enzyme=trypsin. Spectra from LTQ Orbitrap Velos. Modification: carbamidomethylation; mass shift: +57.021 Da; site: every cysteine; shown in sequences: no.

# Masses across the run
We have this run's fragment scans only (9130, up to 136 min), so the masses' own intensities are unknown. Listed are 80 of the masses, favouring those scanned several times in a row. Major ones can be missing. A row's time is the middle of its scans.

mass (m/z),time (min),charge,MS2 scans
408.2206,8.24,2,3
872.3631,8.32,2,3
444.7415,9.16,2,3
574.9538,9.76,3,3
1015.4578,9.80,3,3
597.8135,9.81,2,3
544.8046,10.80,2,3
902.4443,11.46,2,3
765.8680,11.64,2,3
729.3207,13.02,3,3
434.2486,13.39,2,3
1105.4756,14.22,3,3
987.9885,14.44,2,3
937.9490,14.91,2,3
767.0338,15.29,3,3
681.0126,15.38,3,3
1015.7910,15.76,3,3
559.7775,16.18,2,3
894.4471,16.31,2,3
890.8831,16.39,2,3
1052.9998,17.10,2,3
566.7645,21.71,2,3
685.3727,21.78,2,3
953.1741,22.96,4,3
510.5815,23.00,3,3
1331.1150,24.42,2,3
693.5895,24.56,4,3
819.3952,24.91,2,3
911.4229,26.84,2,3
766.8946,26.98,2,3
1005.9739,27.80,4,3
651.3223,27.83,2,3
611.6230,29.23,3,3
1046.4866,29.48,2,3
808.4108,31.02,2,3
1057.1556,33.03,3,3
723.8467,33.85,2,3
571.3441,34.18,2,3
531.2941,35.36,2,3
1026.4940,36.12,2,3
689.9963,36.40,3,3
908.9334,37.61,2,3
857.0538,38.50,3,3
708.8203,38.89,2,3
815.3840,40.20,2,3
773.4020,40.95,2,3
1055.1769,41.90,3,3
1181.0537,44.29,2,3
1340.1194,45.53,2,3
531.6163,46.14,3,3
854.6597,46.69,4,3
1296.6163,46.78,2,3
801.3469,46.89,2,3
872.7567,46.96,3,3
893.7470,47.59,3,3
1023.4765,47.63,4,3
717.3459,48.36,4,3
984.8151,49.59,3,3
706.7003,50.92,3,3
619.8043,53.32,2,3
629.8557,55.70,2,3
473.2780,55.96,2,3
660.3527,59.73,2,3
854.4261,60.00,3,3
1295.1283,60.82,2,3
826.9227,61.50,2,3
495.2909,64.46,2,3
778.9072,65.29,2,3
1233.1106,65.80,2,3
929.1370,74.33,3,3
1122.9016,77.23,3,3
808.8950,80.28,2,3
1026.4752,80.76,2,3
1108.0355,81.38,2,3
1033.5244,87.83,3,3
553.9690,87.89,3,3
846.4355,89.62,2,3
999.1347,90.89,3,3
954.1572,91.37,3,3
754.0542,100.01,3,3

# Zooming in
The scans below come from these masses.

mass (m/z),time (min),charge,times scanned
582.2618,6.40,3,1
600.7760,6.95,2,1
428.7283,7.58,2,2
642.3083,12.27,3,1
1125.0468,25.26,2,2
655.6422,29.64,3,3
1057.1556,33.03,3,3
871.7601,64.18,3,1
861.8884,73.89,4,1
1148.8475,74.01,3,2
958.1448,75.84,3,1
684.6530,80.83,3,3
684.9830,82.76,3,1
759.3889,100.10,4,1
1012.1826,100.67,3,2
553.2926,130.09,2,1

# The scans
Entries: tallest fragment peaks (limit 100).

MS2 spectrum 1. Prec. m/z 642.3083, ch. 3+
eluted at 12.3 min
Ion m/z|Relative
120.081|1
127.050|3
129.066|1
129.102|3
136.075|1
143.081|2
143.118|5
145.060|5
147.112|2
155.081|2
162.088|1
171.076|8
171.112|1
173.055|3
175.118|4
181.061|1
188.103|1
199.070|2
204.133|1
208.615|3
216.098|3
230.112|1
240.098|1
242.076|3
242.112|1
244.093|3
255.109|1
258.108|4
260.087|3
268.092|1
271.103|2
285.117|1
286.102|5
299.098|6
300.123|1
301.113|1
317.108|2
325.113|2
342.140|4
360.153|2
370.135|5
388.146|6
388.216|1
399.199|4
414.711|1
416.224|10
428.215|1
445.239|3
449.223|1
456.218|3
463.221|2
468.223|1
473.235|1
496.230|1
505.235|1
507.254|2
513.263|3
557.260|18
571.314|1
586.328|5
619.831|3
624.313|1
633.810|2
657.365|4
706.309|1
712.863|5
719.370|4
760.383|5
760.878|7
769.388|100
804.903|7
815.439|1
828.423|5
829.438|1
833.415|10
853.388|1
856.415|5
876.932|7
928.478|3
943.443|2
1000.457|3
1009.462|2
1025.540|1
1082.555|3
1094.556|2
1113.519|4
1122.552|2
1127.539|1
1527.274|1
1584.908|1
Ions assigned: 175.118 [y1], 416.224 [y4], 208.615 [y4^2], 586.328 [y6], 657.365 [y7], 815.439 [y9], 928.478 [y10], 1025.540 [y11], 1082.555 [y12], 619.831 [y13^2], 712.863 [y15^2], 769.388 [y16^2], 804.903 [y17^2], 833.415 [y18^2], 876.932 [y19^2], 173.055 [b2], 260.087 [b3], 317.108 [b4], 388.146 [b5], 399.199 [y4-17], 760.383 [y16-18^2], 760.878 [y16-17^2], 242.076 [b3-18], 299.098 [b4-18], 370.135 [b5-18], 145.060 [a2], 360.153 [a5], 129.066 [int(GA)], 143.081 [int(P(+15.99)G-28)], 143.118 [int(GI-28)], 155.081 [int(GP)], 171.076 [int(P(+15.99)G)], 171.112 [int(GI)], 216.098 [int(SGA)], 230.112 [int(GTA)], 242.112 [int(GAP(+15.99))], 456.218 [int(P(+15.99)GER)], 513.263 [int(P(+15.99)GTAGI)]
Possible sequences:
1) GDSGAP(+15.99)GERGPP(+15.99)GTAGIP(+15.99)GAR [medium, 75%]

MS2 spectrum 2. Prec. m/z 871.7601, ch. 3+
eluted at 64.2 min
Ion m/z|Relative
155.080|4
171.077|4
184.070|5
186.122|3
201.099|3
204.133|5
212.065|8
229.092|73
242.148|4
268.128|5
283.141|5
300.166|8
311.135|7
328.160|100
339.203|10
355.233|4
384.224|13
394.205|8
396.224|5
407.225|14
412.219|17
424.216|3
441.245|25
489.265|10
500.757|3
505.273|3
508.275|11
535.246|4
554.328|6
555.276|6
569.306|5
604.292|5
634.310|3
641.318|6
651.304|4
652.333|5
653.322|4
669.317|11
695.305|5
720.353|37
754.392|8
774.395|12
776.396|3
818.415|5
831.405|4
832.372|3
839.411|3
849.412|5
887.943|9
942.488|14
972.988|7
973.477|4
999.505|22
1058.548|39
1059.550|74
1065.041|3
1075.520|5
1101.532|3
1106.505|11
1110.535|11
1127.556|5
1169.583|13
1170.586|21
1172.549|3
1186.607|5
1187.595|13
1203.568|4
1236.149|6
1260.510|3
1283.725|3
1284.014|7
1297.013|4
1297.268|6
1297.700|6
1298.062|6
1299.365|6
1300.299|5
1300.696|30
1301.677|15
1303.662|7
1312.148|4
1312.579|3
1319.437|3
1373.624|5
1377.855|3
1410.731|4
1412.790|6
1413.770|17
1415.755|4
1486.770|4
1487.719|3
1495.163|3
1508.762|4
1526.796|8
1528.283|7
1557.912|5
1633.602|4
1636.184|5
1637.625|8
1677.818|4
Ions assigned: 204.133 [y2], 489.265 [y5], 604.292 [y6], 774.395 [y8], 942.488 [y10], 999.505 [y11], 1127.556 [y12], 1297.700 [y14], 1410.731 [y15], 754.392 [y16^2], 1677.818 [y18], 839.411 [y18^2], 887.943 [y19^2], 972.988 [y21^2], 1101.532 [y24^2], 1186.607 [y26^2], 155.080 [b2], 412.219 [b5], 669.317 [b8], 1106.505 [b13], 1203.568 [b14], 1373.624 [b16], 186.122 [y2-18], 1110.535 [y12-17], 555.276 [y12-18^2], 394.205 [b5-18], 651.304 [b8-18], 384.224 [a5], 641.318 [a8], 242.148 [int(AGL)], 268.128 [int(P(+15.99)GP)], 283.141 [int(QGP)], 339.203 [int(PAGL)], 396.224 [int(IQGP)], 535.246 [int(P(+15.99)GPP(+15.99)GP)]
Possible sequences:
1) GPSGLP(+15.99)GSP(+15.99)GPP(+15.99)GPP(+15.99)GIQGPAGLDGLDGK [medium, 70%]

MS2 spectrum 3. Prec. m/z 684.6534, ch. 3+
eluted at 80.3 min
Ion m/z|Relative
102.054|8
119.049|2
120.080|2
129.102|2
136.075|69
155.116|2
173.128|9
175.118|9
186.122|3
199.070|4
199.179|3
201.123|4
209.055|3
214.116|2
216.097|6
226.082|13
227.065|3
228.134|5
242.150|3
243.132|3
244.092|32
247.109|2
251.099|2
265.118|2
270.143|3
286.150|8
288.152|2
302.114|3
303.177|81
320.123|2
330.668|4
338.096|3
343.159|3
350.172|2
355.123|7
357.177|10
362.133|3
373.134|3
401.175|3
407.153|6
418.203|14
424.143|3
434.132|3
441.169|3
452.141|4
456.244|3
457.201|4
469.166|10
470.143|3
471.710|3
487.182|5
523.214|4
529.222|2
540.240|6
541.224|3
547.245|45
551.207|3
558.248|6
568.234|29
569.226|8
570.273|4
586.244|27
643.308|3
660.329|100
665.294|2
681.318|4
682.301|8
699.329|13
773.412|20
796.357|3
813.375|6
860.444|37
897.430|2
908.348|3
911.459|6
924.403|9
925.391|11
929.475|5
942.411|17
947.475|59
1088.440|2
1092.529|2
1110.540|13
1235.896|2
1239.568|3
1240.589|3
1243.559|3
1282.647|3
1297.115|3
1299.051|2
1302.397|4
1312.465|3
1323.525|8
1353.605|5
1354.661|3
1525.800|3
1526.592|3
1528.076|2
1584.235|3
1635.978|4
Ions assigned: 175.118 [y1], 303.177 [y2], 418.203 [y3], 547.245 [y4], 660.329 [y5], 330.668 [y5^2], 773.412 [y6], 860.444 [y7], 947.475 [y8], 1110.540 [y9], 244.092 [b2], 373.134 [b3], 487.182 [b4], 586.244 [b5], 699.329 [b6], 813.375 [b7], 942.411 [b8], 286.150 [y2-17], 401.175 [y3-17], 265.118 [y4-18^2], 643.308 [y5-17], 1092.529 [y9-18], 226.082 [b2-18], 227.065 [b2-17], 355.123 [b3-18], 469.166 [b4-18], 568.234 [b5-18], 681.318 [b6-18], 682.301 [b6-17], 924.403 [b8-18], 925.391 [b8-17], 1088.440 [b9-17], 102.054 [a1], 216.097 [a2], 558.248 [a5], 173.128 [int(SI-28)], 186.122 [int(NV-28)], 201.123 [int(SI)], 214.116 [int(NV)], 228.134 [int(IN)], 243.132 [int(LE)], 270.143 [int(SSI-18)], 288.152 [int(SSI)], 343.159 [int(ENV)], 357.177 [int(INE)], 407.153 [int(NEY)], 456.244 [int(ENVI)], 457.201 [int(NENV)], 136.075 [immonium Y]
Possible sequences:
1) ENENVINEYSSILEDQR [high, 99%]

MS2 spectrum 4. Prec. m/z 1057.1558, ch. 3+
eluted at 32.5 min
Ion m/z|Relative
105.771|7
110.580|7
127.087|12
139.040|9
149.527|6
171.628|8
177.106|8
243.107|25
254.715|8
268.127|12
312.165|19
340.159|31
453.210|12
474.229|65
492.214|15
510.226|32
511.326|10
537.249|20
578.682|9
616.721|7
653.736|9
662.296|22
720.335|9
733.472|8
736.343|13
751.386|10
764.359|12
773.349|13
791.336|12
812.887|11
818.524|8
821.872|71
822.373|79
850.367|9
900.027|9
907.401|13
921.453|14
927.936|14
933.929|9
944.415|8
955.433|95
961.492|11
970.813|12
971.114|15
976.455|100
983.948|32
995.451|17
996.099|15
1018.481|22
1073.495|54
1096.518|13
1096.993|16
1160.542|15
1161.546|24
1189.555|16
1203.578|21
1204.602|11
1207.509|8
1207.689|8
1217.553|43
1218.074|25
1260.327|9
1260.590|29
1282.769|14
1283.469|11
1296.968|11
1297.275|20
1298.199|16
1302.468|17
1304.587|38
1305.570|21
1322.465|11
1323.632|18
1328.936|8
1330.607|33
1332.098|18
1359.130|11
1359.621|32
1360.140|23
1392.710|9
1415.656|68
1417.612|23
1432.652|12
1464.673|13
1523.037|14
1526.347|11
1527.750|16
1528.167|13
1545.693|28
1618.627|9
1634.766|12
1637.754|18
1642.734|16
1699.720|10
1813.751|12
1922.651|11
Ions assigned: 474.229 [y4], 662.296 [y6], 1073.495 [y10], 537.249 [y10^2], 1160.542 [y11], 1217.553 [y12], 1304.587 [y13], 1432.652 [y15], 1545.693 [y16], 773.349 [y16^2], 1642.734 [y17], 821.872 [y17^2], 955.433 [y20^2], 983.948 [y21^2], 1096.518 [y24^2], 1330.607 [y29^2], 1359.130 [y30^2], 1415.656 [y31^2], 243.107 [b4], 340.159 [b5], 453.210 [b6], 510.226 [b7], 850.367 [b11], 1203.578 [b15], 1260.590 [b16], 764.359 [b19^2], 812.887 [b20^2], 492.214 [b7-18], 1096.993 [b27-17^2], 312.165 [a5], 822.373 [a11], 268.127 [int(GPP(+15.99))], 1359.621 [y30^2 13C]
Possible sequences:
1) GGAGPP(+15.99)GPEGGKGPAGP(+15.99)PGPP(+15.99)GASGSP(+15.99)GLQGMP(+15.99)GER [very low, 35%]

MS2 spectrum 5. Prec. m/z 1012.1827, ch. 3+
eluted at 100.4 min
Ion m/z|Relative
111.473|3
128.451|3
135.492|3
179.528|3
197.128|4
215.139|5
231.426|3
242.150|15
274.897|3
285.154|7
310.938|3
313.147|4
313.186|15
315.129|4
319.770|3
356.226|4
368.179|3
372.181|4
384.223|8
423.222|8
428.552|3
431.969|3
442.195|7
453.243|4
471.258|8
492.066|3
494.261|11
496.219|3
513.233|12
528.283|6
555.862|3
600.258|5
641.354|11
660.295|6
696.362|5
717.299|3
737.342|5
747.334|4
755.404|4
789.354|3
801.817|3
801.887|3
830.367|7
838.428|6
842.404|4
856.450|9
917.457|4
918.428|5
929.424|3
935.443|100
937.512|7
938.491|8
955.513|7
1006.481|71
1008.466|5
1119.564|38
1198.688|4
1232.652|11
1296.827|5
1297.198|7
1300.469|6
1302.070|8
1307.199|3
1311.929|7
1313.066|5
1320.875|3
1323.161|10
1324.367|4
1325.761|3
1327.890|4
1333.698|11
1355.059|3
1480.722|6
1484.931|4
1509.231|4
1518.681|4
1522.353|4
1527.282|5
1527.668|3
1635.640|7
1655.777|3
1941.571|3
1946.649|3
Ions assigned: 423.222 [y3], 494.261 [y4], 737.342 [y6], 935.443 [y8], 1006.481 [y9], 1119.564 [y10], 1232.652 [y11], 1333.698 [y12], 242.150 [b3], 313.186 [b4], 384.223 [b5], 471.258 [b6], 641.354 [b8], 755.404 [b9], 856.450 [b10], 955.513 [b11], 918.428 [y8-17], 453.243 [b6-18], 937.512 [b11-18], 938.491 [b11-17], 356.226 [a5], 197.128 [int(TL-18)], 215.139 [int(TL)], 285.154 [int(GLN)], 313.147 [int(PTN)], 315.129 [int(NEA)], 442.195 [int(PTNE)], 513.233 [int(PTNEA)], 660.295 [int(PTNEAF)]
Possible sequences:
1) AAVAASGLNTVLEGDGQFTLLAPTNEAFEK [high, 99%]

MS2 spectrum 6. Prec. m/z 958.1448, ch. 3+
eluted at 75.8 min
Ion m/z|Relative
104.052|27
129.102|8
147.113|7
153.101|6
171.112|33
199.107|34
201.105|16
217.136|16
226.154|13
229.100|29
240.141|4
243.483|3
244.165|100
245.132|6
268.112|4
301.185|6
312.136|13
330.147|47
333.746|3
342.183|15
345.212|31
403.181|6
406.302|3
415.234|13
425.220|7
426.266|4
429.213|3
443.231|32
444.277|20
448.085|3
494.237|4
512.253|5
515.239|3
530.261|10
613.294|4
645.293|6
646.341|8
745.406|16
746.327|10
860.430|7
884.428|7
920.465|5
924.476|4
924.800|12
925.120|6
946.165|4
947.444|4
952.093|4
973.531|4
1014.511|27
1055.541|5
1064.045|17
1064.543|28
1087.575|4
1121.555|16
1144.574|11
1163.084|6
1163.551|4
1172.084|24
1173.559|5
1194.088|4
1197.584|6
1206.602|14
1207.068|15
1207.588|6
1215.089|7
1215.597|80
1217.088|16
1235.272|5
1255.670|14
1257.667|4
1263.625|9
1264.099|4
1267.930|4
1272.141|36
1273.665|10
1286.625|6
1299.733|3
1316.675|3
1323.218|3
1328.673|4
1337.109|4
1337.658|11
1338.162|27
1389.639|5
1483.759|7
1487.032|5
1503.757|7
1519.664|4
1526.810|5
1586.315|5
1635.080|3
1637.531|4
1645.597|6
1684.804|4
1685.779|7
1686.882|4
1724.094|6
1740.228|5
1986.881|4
Ions assigned: 147.113 [y1], 244.165 [y2], 345.212 [y3], 444.277 [y4], 646.341 [y6], 745.406 [y7], 860.430 [y8], 1144.574 [y11], 1257.667 [y12], 1483.759 [y14], 920.465 [y17^2], 1014.511 [y19^2], 1064.045 [y20^2], 1121.555 [y21^2], 1172.084 [y22^2], 1215.597 [y23^2], 1272.141 [y24^2], 1337.658 [y25^2], 199.107 [b2], 330.147 [b3], 443.231 [b4], 530.261 [b5], 129.102 [y1-18], 226.154 [y2-18], 426.266 [y4-18], 1055.541 [y20-17^2], 1163.084 [y22-18^2], 1206.602 [y23-18^2], 1263.625 [y24-17^2], 312.136 [b3-18], 425.220 [b4-18], 512.253 [b5-18], 613.294 [b6-18], 884.428 [b17-18^2], 171.112 [a2], 415.234 [a4], 201.105 [int(PM-28)], 217.136 [int(ML-28)], 229.100 [int(PM)], 245.132 [int(ML)], 342.183 [int(PML)], 403.181 [int(STDV)], 429.213 [int(PMLS)], 645.293 [int(PMLSTD)], 104.052 [immonium M], 1064.543 [y20^2 13C], 1338.162 [y25^2 13C]
Possible sequences:
1) TPMLSTDVSTAREPEIGNLN(+0.98)VSDVTPK [high, 98%]

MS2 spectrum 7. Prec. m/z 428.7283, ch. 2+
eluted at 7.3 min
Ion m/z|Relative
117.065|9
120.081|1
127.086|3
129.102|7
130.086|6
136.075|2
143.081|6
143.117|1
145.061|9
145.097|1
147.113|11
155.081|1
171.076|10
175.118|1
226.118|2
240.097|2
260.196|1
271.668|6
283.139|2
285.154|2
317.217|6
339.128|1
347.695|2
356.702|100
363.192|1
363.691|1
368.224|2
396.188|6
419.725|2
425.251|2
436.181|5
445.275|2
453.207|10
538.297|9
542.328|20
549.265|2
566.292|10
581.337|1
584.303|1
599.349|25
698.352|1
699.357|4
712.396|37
Ions assigned: 147.113 [y1], 260.196 [y2], 317.217 [y3], 445.275 [y4], 542.328 [y5], 271.668 [y5^2], 599.349 [y6], 712.396 [y7], 356.702 [y7^2], 145.061 [b2], 129.102 [y1-18], 130.086 [y1-17], 240.097 [b3-18], 117.065 [a2], 419.725 [precursor-18^2], 127.086 [int(GP-28)], 143.081 [int(P(+15.99)G-28)], 155.081 [int(GP)], 171.076 [int(P(+15.99)G)], 226.118 [int(PQ)], 283.139 [int(GPQ)], 396.188 [int(P(+15.99)GPQ)], 453.207 [int(P(+15.99)GPQG)], 566.292 [int(P(+15.99)GPQGI)]
Possible sequences:
1) GSP(+15.99)GPQGIK [fairly high, 90%]

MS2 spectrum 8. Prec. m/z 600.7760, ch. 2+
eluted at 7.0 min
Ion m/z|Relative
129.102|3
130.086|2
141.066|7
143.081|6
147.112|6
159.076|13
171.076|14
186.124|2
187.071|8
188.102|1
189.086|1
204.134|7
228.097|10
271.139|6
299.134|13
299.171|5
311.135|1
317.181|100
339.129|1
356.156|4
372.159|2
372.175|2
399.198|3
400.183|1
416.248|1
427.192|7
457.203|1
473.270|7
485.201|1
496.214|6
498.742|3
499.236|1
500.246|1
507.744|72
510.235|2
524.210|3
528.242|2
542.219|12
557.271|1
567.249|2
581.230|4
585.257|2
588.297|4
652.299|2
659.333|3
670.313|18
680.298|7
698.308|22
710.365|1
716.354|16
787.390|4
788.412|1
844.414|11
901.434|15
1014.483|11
Ions assigned: 147.112 [y1], 204.134 [y2], 317.181 [y3], 416.248 [y4], 473.270 [y5], 588.297 [y6], 659.333 [y7], 716.354 [y8], 787.390 [y9], 844.414 [y10], 901.434 [y11], 1014.483 [y12], 507.744 [y12^2], 187.071 [b2], 485.201 [b6], 542.219 [b7], 129.102 [y1-18], 130.086 [y1-17], 186.124 [y2-18], 299.171 [y3-18], 498.742 [y12-18^2], 499.236 [y12-17^2], 339.129 [b4-18], 524.210 [b7-18], 159.076 [a2], 457.203 [a6], 143.081 [int(P(+15.99)G-28)], 171.076 [int(P(+15.99)G)], 228.097 [int(P(+15.99)GG)], 299.134 [int(P(+15.99)GGA)], 356.156 [int(P(+15.99)GGAG)], 427.192 [int(P(+15.99)GGAGA)]
Possible sequences:
1) GEP(+15.99)GGAGADGVP(+15.99)GK [fairly high, 90%]

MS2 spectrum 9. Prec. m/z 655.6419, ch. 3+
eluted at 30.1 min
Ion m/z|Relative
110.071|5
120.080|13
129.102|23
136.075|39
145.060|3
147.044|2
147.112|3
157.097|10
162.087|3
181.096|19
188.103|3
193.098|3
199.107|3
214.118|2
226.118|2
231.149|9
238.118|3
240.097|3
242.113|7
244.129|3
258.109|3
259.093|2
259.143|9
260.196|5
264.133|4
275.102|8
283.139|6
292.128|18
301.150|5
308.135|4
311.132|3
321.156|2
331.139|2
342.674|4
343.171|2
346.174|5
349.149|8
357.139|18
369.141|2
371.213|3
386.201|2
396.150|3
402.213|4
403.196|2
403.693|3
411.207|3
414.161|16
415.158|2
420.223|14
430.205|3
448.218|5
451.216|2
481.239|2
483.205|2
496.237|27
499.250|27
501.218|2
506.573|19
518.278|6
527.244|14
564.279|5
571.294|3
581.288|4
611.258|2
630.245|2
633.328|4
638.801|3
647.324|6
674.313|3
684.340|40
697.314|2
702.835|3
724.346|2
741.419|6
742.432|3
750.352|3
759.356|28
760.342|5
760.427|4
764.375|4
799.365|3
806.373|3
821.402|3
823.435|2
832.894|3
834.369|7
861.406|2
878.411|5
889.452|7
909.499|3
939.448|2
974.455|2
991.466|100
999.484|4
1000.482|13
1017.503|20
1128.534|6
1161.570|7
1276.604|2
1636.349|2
Ions assigned: 571.294 [y6], 684.340 [y7], 342.674 [y7^2], 821.402 [y8], 411.207 [y8^2], 878.411 [y9], 991.466 [y10], 496.237 [y10^2], 1161.570 [y12], 581.288 [y12^2], 1276.604 [y13], 638.801 [y13^2], 674.313 [y14^2], 702.835 [y15^2], 759.356 [y16^2], 832.894 [y17^2], 861.406 [y18^2], 157.097 [b2], 244.129 [b3], 301.150 [b4], 448.218 [b5], 974.455 [b11], 750.352 [y16-18^2], 226.118 [b3-18], 283.139 [b4-18], 430.205 [b5-18], 129.102 [a2], 420.223 [a5], 145.060 [int(SG)], 242.113 [int(P(+15.99)GA)], 292.128 [int(SGF)], 308.135 [int(P(+15.99)GH)], 357.139 [int(P(+15.99)GAD)], 414.161 [int(P(+15.99)GADG)], 527.244 [int(P(+15.99)GADGI)], 110.071 [immonium H], 120.080 [immonium F]
Possible sequences:
1) GVSGFP(+15.99)GADGIP(+15.99)GHP(+15.99)GQGGPR [medium, 70%]
2) GVSGFP(+15.99)GADGIP(+15.99)GHPGQGGP(+15.99)R [very low, 5%]

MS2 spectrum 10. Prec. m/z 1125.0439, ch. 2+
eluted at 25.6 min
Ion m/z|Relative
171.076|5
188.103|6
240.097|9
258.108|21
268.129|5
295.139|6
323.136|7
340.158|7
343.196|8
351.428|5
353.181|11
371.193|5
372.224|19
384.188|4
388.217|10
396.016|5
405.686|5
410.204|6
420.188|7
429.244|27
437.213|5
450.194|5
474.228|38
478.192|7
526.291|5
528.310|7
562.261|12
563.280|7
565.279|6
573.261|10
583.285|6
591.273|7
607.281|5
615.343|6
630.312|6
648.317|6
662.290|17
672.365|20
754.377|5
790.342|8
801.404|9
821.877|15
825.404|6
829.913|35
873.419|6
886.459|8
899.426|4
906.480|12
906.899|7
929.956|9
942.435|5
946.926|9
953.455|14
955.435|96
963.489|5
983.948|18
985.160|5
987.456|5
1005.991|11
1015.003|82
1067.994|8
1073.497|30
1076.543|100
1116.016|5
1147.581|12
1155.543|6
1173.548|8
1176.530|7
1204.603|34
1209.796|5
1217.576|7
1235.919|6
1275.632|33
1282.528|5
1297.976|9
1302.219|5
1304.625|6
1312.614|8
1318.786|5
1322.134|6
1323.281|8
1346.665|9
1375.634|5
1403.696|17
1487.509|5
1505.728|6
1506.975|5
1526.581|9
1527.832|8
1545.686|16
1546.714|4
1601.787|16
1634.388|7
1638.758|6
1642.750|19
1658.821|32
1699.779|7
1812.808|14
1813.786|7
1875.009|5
Ions assigned: 372.224 [y4], 429.244 [y5], 528.310 [y6], 615.343 [y7], 672.365 [y8], 906.480 [y10], 963.489 [y11], 1076.543 [y12], 1147.581 [y13], 1204.603 [y14], 1275.632 [y15], 1346.665 [y16], 1403.696 [y17], 1601.787 [y19], 801.404 [y19^2], 1658.821 [y20], 829.913 [y20^2], 886.459 [y21^2], 929.956 [y22^2], 1015.003 [y24^2], 478.192 [b5], 591.273 [b6], 1173.548 [b14], 1005.991 [y24-18^2], 573.261 [b6-18], 1155.543 [b14-18], 450.194 [a5], 563.280 [a6], 171.076 [int(P(+15.99)G)], 240.097 [int(P(+15.99)GS-18)], 258.108 [int(P(+15.99)GS)], 268.129 [int(P(+15.99)GP)], 371.193 [int(P(+15.99)GSI)]
Possible sequences:
1) GYP(+15.99)GSIGPTGAAGAP(+15.99)GPHGSVGPAGK [medium, 70%]

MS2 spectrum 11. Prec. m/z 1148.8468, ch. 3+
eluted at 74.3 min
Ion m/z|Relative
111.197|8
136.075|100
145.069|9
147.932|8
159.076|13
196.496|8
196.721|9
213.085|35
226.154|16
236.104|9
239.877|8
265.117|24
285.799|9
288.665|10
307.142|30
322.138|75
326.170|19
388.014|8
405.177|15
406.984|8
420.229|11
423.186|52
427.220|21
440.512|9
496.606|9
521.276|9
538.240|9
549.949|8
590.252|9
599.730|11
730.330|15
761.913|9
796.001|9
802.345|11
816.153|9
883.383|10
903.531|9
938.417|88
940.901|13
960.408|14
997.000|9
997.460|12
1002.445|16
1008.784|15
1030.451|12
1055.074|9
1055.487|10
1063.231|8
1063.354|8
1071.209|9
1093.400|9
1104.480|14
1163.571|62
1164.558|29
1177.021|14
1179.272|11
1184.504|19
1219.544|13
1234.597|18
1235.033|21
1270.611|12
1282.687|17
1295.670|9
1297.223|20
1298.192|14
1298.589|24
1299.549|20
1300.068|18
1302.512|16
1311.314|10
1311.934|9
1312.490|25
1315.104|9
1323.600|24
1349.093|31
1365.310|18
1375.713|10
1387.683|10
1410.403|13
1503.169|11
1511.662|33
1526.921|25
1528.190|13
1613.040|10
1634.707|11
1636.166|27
Ions assigned: 307.142 [y2], 420.229 [y3], 938.417 [y7], 1163.571 [y9], 1234.597 [y10], 883.383 [y14^2], 1219.544 [y20^2], 1298.589 [y22^2], 1349.093 [y23^2], 1511.662 [y26^2], 159.076 [b2], 322.138 [b3], 423.186 [b4], 1503.169 [y26-17^2], 1634.707 [y28-18^2], 405.177 [b4-18], 730.330 [b7-18], 213.085 [int(PD)], 226.154 [int(PK)], 265.117 [int(YT)], 326.170 [int(PDI)], 427.220 [int(TPDI)], 136.075 [immonium Y]
Possible sequences:
1) TGYTPDITGTACVDLNECNQAPKPCNFICK [fairly high, 90%]

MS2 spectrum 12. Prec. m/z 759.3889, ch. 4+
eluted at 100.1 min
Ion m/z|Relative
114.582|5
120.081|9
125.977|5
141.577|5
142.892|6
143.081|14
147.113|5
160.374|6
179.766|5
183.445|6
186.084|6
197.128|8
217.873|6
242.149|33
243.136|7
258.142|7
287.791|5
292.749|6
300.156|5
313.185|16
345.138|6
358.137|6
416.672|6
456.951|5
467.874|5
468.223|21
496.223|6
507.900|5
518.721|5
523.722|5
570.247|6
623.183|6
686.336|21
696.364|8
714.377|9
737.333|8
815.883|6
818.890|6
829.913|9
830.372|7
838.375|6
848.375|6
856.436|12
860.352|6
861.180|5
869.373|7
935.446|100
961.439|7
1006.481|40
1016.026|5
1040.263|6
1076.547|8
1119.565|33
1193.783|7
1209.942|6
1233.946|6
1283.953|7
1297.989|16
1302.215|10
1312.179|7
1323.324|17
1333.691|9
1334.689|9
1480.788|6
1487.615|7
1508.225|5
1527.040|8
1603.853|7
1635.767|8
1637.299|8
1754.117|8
The same neutral mass as scan 5, in a different charge state and at about the same time. Shared peaks include scan 5's b3, b4, b10, y6, y8, y9, y10 and y12.
Ions assigned: 147.113 [y1], 737.333 [y6], 935.446 [y8], 468.223 [y8^2], 1006.481 [y9], 1119.565 [y10], 1333.691 [y12], 1480.788 [y13], 143.081 [b2], 242.149 [b3], 313.185 [b4], 856.436 [b10], 258.142 [y2-18], 300.156 [int(LEG)], 345.138 [int(TNE)], 358.137 [int(GDGQ)], 120.081 [immonium F], 1334.689 [y12 13C]
Possible sequences:
1) AAVAASGLNTVLEGDGQFTLLAPTNEAFEK [fairly high, 90%]

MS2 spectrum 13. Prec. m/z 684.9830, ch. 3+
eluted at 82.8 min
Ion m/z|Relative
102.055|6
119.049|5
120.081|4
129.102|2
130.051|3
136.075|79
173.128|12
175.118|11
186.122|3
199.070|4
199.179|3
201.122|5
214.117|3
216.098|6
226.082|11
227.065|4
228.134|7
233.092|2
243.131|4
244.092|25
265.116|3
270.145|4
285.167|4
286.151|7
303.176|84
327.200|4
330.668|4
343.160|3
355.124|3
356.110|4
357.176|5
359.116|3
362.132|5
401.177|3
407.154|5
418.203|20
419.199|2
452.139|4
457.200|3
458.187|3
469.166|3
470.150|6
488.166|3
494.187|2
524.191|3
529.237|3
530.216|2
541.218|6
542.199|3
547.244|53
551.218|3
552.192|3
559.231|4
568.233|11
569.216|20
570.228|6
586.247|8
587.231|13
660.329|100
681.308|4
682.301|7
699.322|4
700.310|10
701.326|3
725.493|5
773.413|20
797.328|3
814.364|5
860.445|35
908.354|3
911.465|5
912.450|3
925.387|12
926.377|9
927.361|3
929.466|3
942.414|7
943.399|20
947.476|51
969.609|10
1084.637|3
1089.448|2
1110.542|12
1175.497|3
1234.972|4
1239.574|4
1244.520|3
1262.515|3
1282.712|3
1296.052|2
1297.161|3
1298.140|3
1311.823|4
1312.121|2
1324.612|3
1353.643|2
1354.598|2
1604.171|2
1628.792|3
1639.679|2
Against scan 3, this peptide measures about 0.99 Da heavier. Shared peaks include scan 3's y3, y4, y5, y5^2, y6, y7, y8 and y9. Moved by the same mass: scan 3's b4 to 488.166, b5 to 587.231, b6 to 700.310, b7 to 814.364, b8 to 943.399.
Ions assigned: 175.118 [y1], 303.176 [y2], 418.203 [y3], 547.244 [y4], 660.329 [y5], 330.668 [y5^2], 773.413 [y6], 860.445 [y7], 947.476 [y8], 1110.542 [y9], 1239.574 [y10], 244.092 [b2], 488.166 [b4], 587.231 [b5], 700.310 [b6], 814.364 [b7], 943.399 [b8], 285.167 [y2-18], 286.151 [y2-17], 401.177 [y3-17], 529.237 [y4-18], 530.216 [y4-17], 929.466 [y8-18], 226.082 [b2-18], 227.065 [b2-17], 355.124 [b3-18], 356.110 [b3-17], 470.150 [b4-18], 569.216 [b5-18], 682.301 [b6-18], 797.328 [b7-17], 925.387 [b8-18], 926.377 [b8-17], 1262.515 [b11-18], 102.055 [a1], 216.098 [a2], 559.231 [a5], 173.128 [int(SI-28)], 201.122 [int(SI)], 228.134 [int(IN)], 243.131 [int(LE)], 327.200 [int(VIN)], 357.176 [int(INE)], 359.116 [int(NEN(+0.98))], 407.154 [int(NEY)], 458.187 [int(NEN(+0.98)V)], 494.187 [int(NEYS)], 136.075 [immonium Y]
Possible sequences:
1) ENEN(+0.98)VINEYSSILEDQR [medium, 75%]
2) ENENVIN(+0.98)EYSSILEDQR [very low, 20%]

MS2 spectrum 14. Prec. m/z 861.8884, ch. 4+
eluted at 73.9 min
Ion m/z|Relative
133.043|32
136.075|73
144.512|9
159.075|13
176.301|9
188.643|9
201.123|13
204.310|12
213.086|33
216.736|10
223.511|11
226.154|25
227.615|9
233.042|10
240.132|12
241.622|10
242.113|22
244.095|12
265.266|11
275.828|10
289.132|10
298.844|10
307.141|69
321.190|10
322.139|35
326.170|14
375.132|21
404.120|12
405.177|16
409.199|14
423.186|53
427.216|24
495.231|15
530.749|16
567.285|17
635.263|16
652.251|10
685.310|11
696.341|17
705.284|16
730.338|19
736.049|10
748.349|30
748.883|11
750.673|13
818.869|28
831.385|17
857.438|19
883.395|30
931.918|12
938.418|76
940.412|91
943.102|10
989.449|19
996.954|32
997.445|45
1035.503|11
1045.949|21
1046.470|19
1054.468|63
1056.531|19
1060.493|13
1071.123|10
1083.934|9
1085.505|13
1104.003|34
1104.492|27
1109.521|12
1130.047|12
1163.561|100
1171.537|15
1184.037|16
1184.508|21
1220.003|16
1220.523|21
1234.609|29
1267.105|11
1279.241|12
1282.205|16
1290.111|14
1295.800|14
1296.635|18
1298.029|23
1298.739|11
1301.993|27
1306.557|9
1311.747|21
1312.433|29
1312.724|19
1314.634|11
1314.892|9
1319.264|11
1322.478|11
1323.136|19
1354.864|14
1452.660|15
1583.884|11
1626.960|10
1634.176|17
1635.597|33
The same neutral mass as scan 11, in a different charge state and at about the same time. Shared peaks include scan 11's b2, b3, b4, y2, y7, y9, y10 and y14^2.
Ions assigned: 307.141 [y2], 938.418 [y7], 1163.561 [y9], 1234.609 [y10], 818.869 [y13^2], 883.395 [y14^2], 940.412 [y15^2], 996.954 [y16^2], 1054.468 [y17^2], 1104.003 [y18^2], 159.075 [b2], 322.139 [b3], 423.186 [b4], 635.263 [b6], 748.349 [b7], 289.132 [y2-18], 1045.949 [y17-17^2], 405.177 [b4-18], 730.338 [b7-18], 831.385 [b8-18], 989.449 [b10-18], 1060.493 [b11-18], 1220.523 [b12-18], 213.086 [int(PD)], 226.154 [int(PK)], 326.170 [int(PDI)], 375.132 [int(CVD)], 404.120 [int(NEC)], 427.216 [int(TPDI)], 133.043 [immonium C(cam)], 136.075 [immonium Y]
Possible sequences:
1) TGYTPDITGTACVDLNECNQAPKPCNFICK [high, 99%]

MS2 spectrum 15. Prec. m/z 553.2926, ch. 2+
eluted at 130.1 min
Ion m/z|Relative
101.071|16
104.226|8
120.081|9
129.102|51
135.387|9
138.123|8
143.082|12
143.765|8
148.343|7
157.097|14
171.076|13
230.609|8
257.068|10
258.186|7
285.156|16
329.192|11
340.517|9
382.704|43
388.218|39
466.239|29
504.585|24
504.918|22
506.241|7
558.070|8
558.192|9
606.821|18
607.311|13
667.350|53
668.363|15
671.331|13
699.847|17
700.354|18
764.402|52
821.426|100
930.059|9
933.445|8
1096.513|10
Ions assigned: -
Possible sequences: no reliable match

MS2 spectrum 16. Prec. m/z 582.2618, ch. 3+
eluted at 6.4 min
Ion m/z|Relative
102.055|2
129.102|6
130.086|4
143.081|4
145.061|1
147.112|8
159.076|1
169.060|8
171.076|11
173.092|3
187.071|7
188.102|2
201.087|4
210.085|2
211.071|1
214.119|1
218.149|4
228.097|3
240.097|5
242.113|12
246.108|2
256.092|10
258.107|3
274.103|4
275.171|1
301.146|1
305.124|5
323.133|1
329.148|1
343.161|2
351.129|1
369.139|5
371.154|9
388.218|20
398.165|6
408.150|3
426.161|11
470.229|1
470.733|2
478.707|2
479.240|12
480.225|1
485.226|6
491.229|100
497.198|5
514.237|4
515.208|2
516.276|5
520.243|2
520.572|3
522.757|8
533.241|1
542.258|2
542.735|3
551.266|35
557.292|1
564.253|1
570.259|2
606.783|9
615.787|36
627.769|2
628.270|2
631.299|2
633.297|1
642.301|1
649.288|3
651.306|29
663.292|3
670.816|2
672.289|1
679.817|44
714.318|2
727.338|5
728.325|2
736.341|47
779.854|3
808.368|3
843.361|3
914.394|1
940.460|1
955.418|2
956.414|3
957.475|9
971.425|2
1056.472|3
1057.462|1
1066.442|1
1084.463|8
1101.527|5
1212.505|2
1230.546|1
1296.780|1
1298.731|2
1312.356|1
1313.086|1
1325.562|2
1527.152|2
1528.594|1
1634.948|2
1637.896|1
Ions assigned: 147.112 [y1], 218.149 [y2], 275.171 [y3], 388.218 [y4], 516.276 [y6], 631.299 [y7], 957.475 [y10], 479.240 [y10^2], 522.757 [y11^2], 1101.527 [y12], 551.266 [y12^2], 615.787 [y13^2], 651.306 [y14^2], 679.817 [y15^2], 736.341 [y16^2], 491.229 [y16^3], 779.854 [y17^2], 520.243 [y17^3], 808.368 [y18^2], 187.071 [b2], 274.103 [b3], 515.208 [b6], 129.102 [y1-18], 130.086 [y1-17], 542.258 [y12-18^2], 606.783 [y13-18^2], 642.301 [y14-18^2], 670.816 [y15-18^2], 727.338 [y16-18^2], 169.060 [b2-18], 256.092 [b3-18], 369.139 [b4-18], 426.161 [b5-18], 497.198 [b6-18], 102.055 [a1], 159.076 [a2], 246.108 [a3], 143.081 [int(P(+15.99)G-28)], 145.061 [int(GS)], 171.076 [int(P(+15.99)G)], 173.092 [int(SP(+15.99)-28)], 201.087 [int(SP(+15.99))], 240.097 [int(GSP(+15.99)-18)], 242.113 [int(P(+15.99)GA)], 258.107 [int(GSP(+15.99))], 371.154 [int(P(+15.99)GAE)], 570.259 [int(P(+15.99)GRDGA)]
Possible sequences:
1) EGSP(+15.99)GAEGSP(+15.99)GRDGAP(+15.99)GAK [medium, 75%]

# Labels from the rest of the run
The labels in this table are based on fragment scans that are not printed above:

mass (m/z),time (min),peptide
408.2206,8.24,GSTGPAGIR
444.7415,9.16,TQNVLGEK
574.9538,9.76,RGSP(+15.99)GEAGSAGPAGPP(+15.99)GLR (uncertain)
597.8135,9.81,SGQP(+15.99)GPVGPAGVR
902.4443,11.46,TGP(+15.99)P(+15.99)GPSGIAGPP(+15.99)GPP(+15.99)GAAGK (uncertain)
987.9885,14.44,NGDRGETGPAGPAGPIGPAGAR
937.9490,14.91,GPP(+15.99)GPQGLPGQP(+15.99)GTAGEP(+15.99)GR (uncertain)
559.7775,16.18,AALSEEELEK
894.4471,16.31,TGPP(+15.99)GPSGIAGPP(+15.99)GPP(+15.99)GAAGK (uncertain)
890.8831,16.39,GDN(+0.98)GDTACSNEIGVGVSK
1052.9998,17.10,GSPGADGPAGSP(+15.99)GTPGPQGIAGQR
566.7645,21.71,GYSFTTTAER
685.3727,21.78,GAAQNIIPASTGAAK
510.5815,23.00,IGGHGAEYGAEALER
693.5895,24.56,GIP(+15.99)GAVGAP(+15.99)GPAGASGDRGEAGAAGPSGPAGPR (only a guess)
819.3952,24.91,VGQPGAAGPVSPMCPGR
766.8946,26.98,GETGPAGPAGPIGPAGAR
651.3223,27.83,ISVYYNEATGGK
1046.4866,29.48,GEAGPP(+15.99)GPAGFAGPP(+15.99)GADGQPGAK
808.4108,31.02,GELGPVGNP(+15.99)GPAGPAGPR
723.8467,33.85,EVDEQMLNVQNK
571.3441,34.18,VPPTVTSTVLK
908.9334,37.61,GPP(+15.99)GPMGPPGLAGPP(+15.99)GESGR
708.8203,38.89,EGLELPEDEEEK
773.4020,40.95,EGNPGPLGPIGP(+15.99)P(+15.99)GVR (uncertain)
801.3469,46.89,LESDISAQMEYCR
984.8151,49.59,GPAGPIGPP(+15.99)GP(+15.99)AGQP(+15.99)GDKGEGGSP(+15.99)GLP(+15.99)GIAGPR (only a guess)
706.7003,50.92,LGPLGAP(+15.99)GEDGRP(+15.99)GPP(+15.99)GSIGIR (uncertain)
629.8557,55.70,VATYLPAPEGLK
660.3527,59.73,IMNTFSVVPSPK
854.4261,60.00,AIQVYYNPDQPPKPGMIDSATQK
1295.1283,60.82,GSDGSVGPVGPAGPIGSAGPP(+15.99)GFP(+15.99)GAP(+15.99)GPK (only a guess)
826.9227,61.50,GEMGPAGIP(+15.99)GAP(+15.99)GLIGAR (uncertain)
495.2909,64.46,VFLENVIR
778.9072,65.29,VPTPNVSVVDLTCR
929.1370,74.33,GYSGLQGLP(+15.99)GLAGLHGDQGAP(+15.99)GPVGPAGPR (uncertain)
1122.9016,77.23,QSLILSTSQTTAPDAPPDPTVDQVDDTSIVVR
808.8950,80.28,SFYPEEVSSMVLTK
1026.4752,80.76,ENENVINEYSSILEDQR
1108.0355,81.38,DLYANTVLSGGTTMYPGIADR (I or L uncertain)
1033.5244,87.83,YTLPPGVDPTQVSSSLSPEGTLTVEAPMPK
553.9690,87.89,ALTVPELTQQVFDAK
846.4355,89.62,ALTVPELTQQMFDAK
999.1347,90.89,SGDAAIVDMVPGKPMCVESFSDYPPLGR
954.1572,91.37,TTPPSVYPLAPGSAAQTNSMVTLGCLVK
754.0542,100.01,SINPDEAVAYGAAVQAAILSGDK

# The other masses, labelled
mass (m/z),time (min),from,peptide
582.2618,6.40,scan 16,EGSP(+15.99)GAEGSP(+15.99)GRDGAP(+15.99)GAK (uncertain)
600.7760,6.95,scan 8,GEP(+15.99)GGAGADGVP(+15.99)GK
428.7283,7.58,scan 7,GSP(+15.99)GPQGIK
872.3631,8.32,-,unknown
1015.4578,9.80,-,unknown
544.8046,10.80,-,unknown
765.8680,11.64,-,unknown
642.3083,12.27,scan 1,GDSGAP(+15.99)GERGPP(+15.99)GTAGIP(+15.99)GAR (uncertain)
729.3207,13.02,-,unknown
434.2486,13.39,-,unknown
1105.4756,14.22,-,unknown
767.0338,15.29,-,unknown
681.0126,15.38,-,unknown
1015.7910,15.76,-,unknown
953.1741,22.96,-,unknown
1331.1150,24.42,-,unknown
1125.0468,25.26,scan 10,GYP(+15.99)GSIGPTGAAGAP(+15.99)GPHGSVGPAGK (uncertain)
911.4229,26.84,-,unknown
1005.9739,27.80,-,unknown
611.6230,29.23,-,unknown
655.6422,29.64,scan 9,GVSGFP(+15.99)GADGIP(+15.99)GHP(+15.99)GQGGPR (uncertain)
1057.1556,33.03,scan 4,GGAGPP(+15.99)GPEGGKGPAGP(+15.99)PGPP(+15.99)GASGSP(+15.99)GLQGMP(+15.99)GER (only a guess)
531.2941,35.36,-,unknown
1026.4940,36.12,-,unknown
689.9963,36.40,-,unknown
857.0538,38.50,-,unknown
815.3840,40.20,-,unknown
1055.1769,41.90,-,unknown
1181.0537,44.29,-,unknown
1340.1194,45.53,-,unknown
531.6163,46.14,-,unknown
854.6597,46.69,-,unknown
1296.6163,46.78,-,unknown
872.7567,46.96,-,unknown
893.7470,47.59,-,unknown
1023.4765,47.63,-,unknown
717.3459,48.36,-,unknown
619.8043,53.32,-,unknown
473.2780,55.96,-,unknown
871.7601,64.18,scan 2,GPSGLP(+15.99)GSP(+15.99)GPP(+15.99)GPP(+15.99)GIQGPAGLDGLDGK (uncertain)
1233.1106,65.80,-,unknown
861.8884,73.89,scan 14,TGYTPDITGTACVDLNECNQAPKPCNFICK
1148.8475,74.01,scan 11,TGYTPDITGTACVDLNECNQAPKPCNFICK
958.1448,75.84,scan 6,TPMLSTDVSTAREPEIGNLN(+0.98)VSDVTPK
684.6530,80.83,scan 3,ENENVINEYSSILEDQR
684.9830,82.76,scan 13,ENEN(+0.98)VINEYSSILEDQR (site uncertain)
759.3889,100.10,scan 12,AAVAASGLNTVLEGDGQFTLLAPTNEAFEK
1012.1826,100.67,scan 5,AAVAASGLNTVLEGDGQFTLLAPTNEAFEK
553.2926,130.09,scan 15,unknown